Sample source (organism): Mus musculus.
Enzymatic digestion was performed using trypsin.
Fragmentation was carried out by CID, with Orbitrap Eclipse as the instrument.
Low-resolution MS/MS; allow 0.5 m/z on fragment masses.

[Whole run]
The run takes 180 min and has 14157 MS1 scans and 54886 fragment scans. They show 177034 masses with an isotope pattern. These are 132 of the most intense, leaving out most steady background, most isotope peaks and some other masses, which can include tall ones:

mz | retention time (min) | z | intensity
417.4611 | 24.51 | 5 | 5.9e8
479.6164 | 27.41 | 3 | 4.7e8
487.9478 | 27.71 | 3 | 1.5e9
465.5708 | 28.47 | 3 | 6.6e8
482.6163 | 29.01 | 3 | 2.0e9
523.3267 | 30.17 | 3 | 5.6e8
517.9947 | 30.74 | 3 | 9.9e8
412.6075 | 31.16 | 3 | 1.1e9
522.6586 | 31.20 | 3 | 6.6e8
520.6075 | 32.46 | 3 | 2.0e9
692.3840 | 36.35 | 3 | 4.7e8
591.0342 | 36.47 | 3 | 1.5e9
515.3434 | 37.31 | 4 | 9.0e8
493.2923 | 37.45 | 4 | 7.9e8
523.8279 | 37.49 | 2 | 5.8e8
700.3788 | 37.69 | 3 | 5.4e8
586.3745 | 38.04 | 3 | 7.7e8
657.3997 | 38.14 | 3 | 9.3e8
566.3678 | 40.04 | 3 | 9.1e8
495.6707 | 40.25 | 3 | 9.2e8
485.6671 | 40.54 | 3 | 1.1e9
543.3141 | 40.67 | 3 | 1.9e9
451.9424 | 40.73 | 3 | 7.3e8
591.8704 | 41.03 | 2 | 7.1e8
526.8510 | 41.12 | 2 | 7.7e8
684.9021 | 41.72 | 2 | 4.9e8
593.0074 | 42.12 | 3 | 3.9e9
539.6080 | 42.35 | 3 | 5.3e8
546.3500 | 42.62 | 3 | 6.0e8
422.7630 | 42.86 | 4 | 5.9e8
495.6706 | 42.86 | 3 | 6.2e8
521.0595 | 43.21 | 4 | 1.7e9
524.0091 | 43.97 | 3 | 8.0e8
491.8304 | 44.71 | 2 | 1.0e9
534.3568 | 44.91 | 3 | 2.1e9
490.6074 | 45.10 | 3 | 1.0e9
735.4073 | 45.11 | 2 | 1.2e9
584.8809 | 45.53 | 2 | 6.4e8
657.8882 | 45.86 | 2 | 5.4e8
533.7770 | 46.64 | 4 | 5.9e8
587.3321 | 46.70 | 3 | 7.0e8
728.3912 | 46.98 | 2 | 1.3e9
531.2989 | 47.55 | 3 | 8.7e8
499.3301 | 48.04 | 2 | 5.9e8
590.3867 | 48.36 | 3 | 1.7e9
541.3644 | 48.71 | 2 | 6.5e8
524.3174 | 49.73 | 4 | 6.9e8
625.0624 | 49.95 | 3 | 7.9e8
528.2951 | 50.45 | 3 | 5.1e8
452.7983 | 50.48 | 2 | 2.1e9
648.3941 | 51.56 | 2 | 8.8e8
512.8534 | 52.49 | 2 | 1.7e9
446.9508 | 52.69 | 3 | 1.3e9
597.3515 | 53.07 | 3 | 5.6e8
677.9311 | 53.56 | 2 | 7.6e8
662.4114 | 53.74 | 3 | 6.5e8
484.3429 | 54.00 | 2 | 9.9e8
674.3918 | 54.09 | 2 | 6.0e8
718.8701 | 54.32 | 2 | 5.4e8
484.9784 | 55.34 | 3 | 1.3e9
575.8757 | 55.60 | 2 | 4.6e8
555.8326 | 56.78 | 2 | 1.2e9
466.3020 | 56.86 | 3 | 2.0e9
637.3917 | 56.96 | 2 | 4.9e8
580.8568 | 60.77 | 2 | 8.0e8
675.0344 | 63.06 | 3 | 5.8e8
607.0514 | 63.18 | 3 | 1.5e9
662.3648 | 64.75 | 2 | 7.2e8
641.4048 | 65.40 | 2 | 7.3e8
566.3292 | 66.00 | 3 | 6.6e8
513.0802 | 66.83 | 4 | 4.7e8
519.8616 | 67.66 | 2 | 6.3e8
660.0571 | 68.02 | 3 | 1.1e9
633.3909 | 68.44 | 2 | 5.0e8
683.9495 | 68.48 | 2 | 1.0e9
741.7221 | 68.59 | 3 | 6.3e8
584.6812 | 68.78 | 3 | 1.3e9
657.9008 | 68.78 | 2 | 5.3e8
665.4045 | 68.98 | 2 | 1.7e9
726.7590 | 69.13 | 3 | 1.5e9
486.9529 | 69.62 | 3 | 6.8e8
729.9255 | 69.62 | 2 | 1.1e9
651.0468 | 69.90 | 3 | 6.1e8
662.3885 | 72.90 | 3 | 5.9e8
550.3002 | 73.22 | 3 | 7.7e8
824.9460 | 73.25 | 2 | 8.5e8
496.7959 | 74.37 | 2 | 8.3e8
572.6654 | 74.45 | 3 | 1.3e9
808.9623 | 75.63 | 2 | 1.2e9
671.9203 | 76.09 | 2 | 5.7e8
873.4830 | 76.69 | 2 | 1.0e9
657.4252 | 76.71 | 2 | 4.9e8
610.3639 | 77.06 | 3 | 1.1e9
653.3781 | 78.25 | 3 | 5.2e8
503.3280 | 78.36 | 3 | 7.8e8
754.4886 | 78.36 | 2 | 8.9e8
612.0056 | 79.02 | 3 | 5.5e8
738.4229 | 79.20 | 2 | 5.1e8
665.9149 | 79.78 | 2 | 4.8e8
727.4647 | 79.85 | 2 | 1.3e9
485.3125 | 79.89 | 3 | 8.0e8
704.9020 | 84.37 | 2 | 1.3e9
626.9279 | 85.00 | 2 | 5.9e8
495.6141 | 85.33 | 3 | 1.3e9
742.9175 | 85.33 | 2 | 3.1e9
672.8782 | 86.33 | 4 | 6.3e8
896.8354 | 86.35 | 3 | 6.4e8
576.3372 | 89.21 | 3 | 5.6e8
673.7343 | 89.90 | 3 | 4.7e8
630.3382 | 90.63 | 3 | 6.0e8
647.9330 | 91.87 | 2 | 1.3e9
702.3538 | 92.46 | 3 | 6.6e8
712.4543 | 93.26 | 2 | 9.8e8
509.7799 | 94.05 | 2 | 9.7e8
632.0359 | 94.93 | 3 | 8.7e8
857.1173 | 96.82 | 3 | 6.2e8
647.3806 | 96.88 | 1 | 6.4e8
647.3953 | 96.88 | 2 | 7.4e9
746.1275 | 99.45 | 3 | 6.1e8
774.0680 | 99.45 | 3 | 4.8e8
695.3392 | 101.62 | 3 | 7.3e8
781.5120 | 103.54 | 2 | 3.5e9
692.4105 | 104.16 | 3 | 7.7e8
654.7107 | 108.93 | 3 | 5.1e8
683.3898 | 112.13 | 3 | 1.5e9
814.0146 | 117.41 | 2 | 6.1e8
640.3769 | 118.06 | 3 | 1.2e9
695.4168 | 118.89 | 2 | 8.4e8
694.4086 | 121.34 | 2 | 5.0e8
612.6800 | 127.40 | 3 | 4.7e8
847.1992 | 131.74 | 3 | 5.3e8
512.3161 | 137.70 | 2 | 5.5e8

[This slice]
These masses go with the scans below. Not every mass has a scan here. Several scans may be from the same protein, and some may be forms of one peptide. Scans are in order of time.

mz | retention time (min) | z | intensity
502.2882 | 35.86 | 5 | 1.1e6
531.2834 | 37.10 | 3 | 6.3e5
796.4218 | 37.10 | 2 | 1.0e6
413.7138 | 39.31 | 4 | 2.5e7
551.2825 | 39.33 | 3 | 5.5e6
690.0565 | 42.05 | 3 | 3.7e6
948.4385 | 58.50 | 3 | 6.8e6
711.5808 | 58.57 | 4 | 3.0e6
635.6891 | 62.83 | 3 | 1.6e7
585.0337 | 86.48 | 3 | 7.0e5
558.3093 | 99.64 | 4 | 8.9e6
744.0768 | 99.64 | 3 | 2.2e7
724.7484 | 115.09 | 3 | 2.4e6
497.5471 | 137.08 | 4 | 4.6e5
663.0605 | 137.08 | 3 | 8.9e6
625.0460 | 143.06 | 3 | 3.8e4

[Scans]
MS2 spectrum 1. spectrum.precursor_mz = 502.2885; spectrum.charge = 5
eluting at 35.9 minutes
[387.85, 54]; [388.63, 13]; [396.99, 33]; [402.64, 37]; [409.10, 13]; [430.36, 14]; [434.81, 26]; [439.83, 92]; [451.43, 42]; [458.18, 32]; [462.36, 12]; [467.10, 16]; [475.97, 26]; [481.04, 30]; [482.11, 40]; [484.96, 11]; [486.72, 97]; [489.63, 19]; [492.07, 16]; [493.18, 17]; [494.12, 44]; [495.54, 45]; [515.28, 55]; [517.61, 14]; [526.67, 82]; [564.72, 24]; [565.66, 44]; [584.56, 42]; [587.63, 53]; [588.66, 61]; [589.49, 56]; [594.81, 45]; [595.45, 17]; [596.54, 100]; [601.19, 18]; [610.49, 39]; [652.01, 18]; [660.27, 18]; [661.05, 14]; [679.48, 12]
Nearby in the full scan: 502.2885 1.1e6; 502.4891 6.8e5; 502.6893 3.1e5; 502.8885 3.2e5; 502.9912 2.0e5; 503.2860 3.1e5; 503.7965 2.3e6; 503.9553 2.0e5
Assignment: [TMTpro]-K[TMTpro]PGC[Carbamidomethyl]HQYVIHNNK[TMTpro] [0.90]
Ions assigned:
451.43 y1
515.28 y6^2+
596.54 y7^2+
679.48 y3

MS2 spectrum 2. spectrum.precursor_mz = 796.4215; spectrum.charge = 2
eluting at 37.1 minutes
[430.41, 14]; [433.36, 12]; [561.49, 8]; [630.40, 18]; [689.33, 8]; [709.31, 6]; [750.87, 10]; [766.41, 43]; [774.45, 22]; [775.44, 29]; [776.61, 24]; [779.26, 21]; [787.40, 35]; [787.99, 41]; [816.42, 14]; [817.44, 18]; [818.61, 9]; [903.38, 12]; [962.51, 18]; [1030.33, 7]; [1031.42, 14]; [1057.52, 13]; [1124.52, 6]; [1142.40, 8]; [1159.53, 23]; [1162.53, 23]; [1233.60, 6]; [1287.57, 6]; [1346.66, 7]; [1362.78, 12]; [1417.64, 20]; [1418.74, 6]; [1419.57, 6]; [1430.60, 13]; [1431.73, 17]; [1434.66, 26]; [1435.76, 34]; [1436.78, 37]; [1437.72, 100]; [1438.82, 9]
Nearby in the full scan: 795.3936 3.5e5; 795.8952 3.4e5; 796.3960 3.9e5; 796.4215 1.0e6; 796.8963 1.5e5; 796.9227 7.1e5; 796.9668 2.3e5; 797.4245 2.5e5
Assignment: [TMTpro]-QQQSGEAEALAR [0.99]
Ions assigned:
430.41 y4
433.36 b1
561.49 b2
630.40 y6
689.33 b3
787.40 precursor-H2O^2+
816.42 y8 or b5-NH3
903.38 y9
962.51 b6
1031.42 y10
1142.40 y11-NH3
1159.53 y11
1162.53 b8
1233.60 b9
1346.66 b10
1417.64 b11
1418.74 b11 isotope

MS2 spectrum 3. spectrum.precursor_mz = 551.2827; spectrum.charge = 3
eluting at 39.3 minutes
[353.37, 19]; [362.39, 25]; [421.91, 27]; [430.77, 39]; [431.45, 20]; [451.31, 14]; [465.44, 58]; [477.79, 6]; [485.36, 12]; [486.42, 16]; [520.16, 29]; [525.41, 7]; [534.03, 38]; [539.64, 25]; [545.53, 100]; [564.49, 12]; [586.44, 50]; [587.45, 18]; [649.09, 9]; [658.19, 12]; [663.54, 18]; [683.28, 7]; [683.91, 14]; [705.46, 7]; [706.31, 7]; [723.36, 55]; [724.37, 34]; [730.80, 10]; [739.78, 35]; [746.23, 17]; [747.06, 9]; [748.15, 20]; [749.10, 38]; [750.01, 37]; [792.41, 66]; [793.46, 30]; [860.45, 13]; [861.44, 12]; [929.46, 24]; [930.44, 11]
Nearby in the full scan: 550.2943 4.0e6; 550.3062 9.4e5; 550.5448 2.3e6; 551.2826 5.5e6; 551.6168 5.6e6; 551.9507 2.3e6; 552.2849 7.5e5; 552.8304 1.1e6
Assignment: [TMTpro]-VC[Carbamidomethyl]VEHHTFYR [0.99]
Ions assigned:
353.37 y5-H2O^2+
362.39 y5^2+
421.91 y6-H2O^2+
430.77 y6^2+
465.44 b5^2+
485.36 y3
486.42 y7-H2O^2+
534.03 b6^2+
545.53 precursor-H2O^3+
586.44 y4
587.45 y4 isotope
658.19 b8^2+
705.46 y5-H2O
706.31 y5-NH3
723.36 y5
739.78 b9^2+
792.41 b4
793.46 b4 isotope
860.45 y6
929.46 b5
930.44 b5 isotope

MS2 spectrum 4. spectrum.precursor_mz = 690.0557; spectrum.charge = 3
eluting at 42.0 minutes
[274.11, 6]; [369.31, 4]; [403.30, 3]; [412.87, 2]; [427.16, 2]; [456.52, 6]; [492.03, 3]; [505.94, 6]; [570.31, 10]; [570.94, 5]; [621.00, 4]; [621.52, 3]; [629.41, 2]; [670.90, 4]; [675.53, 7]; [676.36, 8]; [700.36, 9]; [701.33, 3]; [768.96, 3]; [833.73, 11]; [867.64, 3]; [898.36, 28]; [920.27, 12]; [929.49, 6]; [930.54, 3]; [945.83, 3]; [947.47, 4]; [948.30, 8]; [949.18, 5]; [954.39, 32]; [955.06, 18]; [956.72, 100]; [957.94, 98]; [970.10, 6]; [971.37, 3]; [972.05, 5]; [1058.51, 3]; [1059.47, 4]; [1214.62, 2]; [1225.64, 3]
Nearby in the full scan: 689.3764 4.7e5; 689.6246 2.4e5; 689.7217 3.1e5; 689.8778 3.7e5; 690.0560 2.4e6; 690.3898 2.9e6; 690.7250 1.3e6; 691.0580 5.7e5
Assignment: [TMTpro]-K[TMTpro]SSVETQPAEEVR [0.99]
Ions assigned:
274.11 y2
369.31 b1^2+
403.30 y3
412.87 b2^2+
505.94 b4^2+
570.31 b5^2+ or y10-H2O^2+
621.00 b6^2+
676.36 b7-NH3^2+ or b7-H2O^2+
700.36 y6
701.33 y6 isotope
768.96 b9^2+
833.73 b10^2+
898.36 b11^2+
929.49 y8
930.54 y8 isotope
947.47 b12^2+
1058.51 y9

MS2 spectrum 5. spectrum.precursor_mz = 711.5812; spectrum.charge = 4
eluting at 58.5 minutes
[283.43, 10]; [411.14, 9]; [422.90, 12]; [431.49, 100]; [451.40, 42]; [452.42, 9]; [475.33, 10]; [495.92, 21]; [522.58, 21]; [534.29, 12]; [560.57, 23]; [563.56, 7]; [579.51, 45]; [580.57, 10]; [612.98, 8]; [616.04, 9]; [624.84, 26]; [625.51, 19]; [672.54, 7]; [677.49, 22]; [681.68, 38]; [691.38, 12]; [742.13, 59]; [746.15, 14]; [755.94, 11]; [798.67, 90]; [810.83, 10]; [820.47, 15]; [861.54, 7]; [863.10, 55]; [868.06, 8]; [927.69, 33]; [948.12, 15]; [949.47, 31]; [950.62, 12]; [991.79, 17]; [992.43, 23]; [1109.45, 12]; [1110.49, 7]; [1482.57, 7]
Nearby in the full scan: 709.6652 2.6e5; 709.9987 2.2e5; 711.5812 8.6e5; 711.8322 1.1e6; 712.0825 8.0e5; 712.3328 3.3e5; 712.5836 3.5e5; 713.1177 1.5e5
Assignment: [TMTpro]-EEQEEC[Carbamidomethyl]DEELEEEPGQGAK[TMTpro] [0.99]
Ions assigned:
431.49 y6^2+
451.40 y1
452.42 y1 isotope
475.33 b5^2+
495.92 y7^2+
522.58 y2
560.57 y8^2+
579.51 y3
580.57 y3 isotope
612.98 b7^2+
616.04 y9-H2O^2+
624.84 y9^2+
672.54 y10-H2O^2+
677.49 b8^2+
681.68 y10^2+
691.38 b3
742.13 b9^2+
746.15 y11^2+
798.67 b10^2+
810.83 y12^2+
820.47 b4
861.54 y6
863.10 b11^2+
868.06 y13^2+
927.69 b12^2+
948.12 y14^2+
949.47 b5
950.62 b5 isotope
991.79 b13^2+
1109.45 b6
1110.49 b6 isotope
1482.57 b9

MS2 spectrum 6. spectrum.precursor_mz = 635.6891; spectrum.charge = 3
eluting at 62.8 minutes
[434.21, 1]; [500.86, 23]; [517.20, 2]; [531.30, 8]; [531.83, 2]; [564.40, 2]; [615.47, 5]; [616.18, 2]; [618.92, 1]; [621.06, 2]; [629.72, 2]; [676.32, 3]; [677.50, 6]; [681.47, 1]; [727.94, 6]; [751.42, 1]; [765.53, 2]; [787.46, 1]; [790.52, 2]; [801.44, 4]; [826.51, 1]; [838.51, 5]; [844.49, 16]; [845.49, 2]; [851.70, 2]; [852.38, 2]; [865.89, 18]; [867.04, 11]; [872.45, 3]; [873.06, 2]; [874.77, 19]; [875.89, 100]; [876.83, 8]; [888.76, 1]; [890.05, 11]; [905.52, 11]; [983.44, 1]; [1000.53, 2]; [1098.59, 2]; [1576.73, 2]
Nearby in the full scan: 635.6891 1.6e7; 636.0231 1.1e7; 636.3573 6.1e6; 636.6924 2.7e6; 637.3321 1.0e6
Assignment: [TMTpro]-ASTLIDRPAPQFER [0.99]
Ions assigned:
500.86 y8^2+
531.30 b7^2+
564.40 b3
676.32 y5
677.50 b4
727.94 b11^2+
765.53 y13^2+
790.52 b5
801.44 b12^2+
844.49 y7
845.49 y7 isotope
865.89 b13^2+
905.52 b6
1000.53 y8
1098.59 y9-NH3

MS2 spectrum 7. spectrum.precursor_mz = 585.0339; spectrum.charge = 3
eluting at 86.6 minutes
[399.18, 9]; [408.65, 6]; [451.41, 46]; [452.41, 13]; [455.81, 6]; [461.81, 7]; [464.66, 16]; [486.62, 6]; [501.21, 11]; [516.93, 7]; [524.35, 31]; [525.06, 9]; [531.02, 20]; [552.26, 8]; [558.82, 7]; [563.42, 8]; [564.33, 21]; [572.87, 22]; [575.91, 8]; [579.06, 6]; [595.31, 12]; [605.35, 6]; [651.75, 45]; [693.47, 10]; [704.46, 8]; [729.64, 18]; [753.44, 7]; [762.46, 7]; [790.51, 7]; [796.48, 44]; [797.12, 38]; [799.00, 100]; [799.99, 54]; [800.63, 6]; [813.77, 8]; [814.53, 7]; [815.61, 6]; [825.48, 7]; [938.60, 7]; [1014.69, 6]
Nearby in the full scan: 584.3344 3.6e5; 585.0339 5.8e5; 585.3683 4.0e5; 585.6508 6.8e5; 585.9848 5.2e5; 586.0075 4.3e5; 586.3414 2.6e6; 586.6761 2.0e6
Assignment: [TMTpro]-RFIPLEELK[TMTpro] [0.99]
Ions assigned:
451.41 y1
452.41 y1 isotope
516.93 y6^2+
531.02 b6^2+
564.33 y2
595.31 b7^2+
651.75 b8^2+
693.47 y3
704.46 b3-NH3
1014.69 y6-H2O

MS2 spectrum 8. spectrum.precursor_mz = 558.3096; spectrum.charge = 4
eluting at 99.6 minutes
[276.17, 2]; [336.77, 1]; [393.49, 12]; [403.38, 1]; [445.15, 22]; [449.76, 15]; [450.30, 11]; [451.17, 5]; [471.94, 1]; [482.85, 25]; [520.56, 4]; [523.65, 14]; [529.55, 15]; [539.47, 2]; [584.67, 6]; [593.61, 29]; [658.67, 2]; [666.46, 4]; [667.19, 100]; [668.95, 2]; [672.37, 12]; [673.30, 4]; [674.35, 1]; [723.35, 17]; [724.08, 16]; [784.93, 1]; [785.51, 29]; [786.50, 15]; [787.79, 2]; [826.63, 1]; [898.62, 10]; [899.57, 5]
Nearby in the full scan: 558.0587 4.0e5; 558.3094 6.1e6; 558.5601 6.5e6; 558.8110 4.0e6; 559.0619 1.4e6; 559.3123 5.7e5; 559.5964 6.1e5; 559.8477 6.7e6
Assignment: [TMTpro]-YFGLLFQDHPEQK[TMTpro] [0.99]
Ions assigned:
393.49 b4^2+
445.15 y8^3+
449.76 b5^2+
482.85 y9^3+
523.65 b6^2+
529.55 y6^2+
593.61 y7^2+
667.19 y8^2+
672.37 b3
673.30 b3 isotope
723.35 y9^2+
785.51 b4
786.50 b4 isotope
898.62 b5
899.57 b5 isotope

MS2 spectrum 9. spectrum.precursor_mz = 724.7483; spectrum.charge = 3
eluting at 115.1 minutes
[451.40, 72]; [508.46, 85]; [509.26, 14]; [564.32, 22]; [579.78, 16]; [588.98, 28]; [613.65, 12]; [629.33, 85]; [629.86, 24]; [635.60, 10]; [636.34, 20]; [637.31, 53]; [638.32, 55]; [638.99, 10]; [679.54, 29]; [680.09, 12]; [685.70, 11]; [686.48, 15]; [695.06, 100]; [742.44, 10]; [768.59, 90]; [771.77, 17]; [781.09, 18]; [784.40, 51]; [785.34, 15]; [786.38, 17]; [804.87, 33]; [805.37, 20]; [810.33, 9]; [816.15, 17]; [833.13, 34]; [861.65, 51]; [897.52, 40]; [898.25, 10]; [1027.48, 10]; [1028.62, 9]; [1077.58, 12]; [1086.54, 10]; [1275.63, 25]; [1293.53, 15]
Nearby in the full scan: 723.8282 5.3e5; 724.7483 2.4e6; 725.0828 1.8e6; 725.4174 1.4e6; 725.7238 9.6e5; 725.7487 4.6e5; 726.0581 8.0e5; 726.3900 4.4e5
Assignment: [TMTpro]-AFNPLNNTVLFEGK[TMTpro] [0.90]
Ions assigned:
451.40 y1
508.46 y2
509.26 y2 isotope
579.78 b8-H2O^2+
588.98 b8^2+
629.33 b9-H2O^2+
637.31 y3 or b3
638.32 b9^2+
695.06 b10^2+
768.59 y11^2+ or b11^2+
784.40 y4
785.34 y4 isotope
833.13 b12^2+
861.65 b13^2+
897.52 y5
1275.63 b9

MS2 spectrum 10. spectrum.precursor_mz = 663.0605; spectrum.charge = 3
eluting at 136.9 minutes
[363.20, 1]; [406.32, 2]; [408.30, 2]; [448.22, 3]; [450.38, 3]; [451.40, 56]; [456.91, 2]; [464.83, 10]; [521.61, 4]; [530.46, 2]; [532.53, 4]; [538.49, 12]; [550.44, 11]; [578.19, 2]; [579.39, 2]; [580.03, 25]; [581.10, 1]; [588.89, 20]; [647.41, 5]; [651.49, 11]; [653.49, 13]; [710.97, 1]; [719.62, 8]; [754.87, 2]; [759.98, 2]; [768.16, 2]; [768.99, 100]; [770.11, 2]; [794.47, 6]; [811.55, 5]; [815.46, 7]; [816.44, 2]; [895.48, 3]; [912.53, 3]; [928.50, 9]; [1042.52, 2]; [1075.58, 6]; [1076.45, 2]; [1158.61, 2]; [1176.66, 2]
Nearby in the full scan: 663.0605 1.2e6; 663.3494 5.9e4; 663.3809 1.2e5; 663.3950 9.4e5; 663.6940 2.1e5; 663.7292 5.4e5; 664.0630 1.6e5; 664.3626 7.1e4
Assignment: [TMTpro]-NLPWLFTFNVK[TMTpro] [0.99]
Ions assigned:
406.32 y4^2+
451.40 y1
456.91 y5^2+
464.83 b5^2+
530.46 y6^2+
538.49 b6^2+
550.44 y2
580.03 b7-H2O^2+
588.89 b7^2+
647.41 y3-NH3
653.49 b8-H2O^2+
768.99 b10^2+
794.47 y4-NH3
811.55 y4
815.46 b4
816.44 b4 isotope
895.48 y5-NH3
912.53 y5
928.50 b5
1075.58 b6
1076.45 b6 isotope
1158.61 b7-H2O
1176.66 b7

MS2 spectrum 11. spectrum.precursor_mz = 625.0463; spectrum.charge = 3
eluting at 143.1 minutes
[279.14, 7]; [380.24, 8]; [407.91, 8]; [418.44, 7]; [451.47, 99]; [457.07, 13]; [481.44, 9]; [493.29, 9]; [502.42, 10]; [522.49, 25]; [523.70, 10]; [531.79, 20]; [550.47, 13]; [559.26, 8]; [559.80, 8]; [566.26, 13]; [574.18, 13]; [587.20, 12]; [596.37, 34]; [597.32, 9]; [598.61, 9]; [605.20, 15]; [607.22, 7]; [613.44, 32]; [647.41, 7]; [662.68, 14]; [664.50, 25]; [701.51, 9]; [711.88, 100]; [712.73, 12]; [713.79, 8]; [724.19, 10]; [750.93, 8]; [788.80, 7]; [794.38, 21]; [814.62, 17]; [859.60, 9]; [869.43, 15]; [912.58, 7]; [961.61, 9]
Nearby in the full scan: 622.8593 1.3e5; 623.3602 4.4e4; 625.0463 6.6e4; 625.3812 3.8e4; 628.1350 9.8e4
Compared with scan 10, the neutral mass is about 114.04 Da lighter. The peaks in common include scan 10's y1, y2, y5 and y5^2+. Moved by the same mass, divided by the ion's charge: scan 10's b4 to 701.51 (b3 here), b5 to 814.62 (b4 here), b6 to 961.61 (b5 here), b6^2+ to 481.44 (b5^2+ here), b7^2+ to 531.79 (b6^2+ here).
Assignment: [TMTpro]-LPWLFTFNVK[TMTpro] [0.99]
Ions assigned:
418.44 b1
451.47 y1
457.07 y5^2+
481.44 b5^2+
531.79 b6^2+
550.47 y2
587.20 y7^2+
596.37 b7-H2O^2+
647.41 y3-NH3
662.68 b8^2+
664.50 y3
701.51 b3
711.88 b9^2+
814.62 b4
912.58 y5
961.61 b5

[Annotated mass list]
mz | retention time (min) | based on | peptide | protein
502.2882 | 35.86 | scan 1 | [TMTpro]-K[TMTpro]PGC[Carbamidomethyl]HQYVIHNNK[TMTpro] | Insr
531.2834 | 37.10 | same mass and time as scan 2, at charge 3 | [TMTpro]-QQQSGEAEALAR | Rorb
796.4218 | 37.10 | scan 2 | [TMTpro]-QQQSGEAEALAR | Rorb
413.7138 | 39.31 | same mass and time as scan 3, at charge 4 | [TMTpro]-VC[Carbamidomethyl]VEHHTFYR | Epb41l2
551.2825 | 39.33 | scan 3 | [TMTpro]-VC[Carbamidomethyl]VEHHTFYR | Epb41l2
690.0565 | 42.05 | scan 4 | [TMTpro]-K[TMTpro]SSVETQPAEEVR | Epb41l2
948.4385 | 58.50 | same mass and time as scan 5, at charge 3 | [TMTpro]-EEQEEC[Carbamidomethyl]DEELEEEPGQGAK[TMTpro] | Epb41l2
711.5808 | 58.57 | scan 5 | [TMTpro]-EEQEEC[Carbamidomethyl]DEELEEEPGQGAK[TMTpro] | Epb41l2
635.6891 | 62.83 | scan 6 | [TMTpro]-ASTLIDRPAPQFER | Epb41l2
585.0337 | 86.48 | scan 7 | [TMTpro]-RFIPLEELK[TMTpro] | Thyn1
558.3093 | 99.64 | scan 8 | [TMTpro]-YFGLLFQDHPEQK[TMTpro] | Epb41l2
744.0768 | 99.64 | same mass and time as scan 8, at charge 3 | [TMTpro]-YFGLLFQDHPEQK[TMTpro] | Epb41l2
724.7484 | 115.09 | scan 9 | [TMTpro]-AFNPLNNTVLFEGK[TMTpro] | Rorb
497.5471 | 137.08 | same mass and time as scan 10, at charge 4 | [TMTpro]-NLPWLFTFNVK[TMTpro] | Epb41l2
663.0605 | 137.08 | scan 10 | [TMTpro]-NLPWLFTFNVK[TMTpro] | Epb41l2
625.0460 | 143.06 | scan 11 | [TMTpro]-LPWLFTFNVK[TMTpro] | Epb41l2

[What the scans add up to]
- Scans 2 and 9: 2 peptides of Nuclear receptor ROR-beta (Rorb, Q8R1B8). These scans cover residues 120-131 and 321-334 of its 470 residues.
- Scans 3, 4, 5, 6, 8, 10 and 11: 7 peptides of Band 4.1-like protein 2 (Epb41l2, O70318). These scans cover residues 151-163, 251-263, 278-288, 480-489, 521-534 and 751-769 of its 988 residues.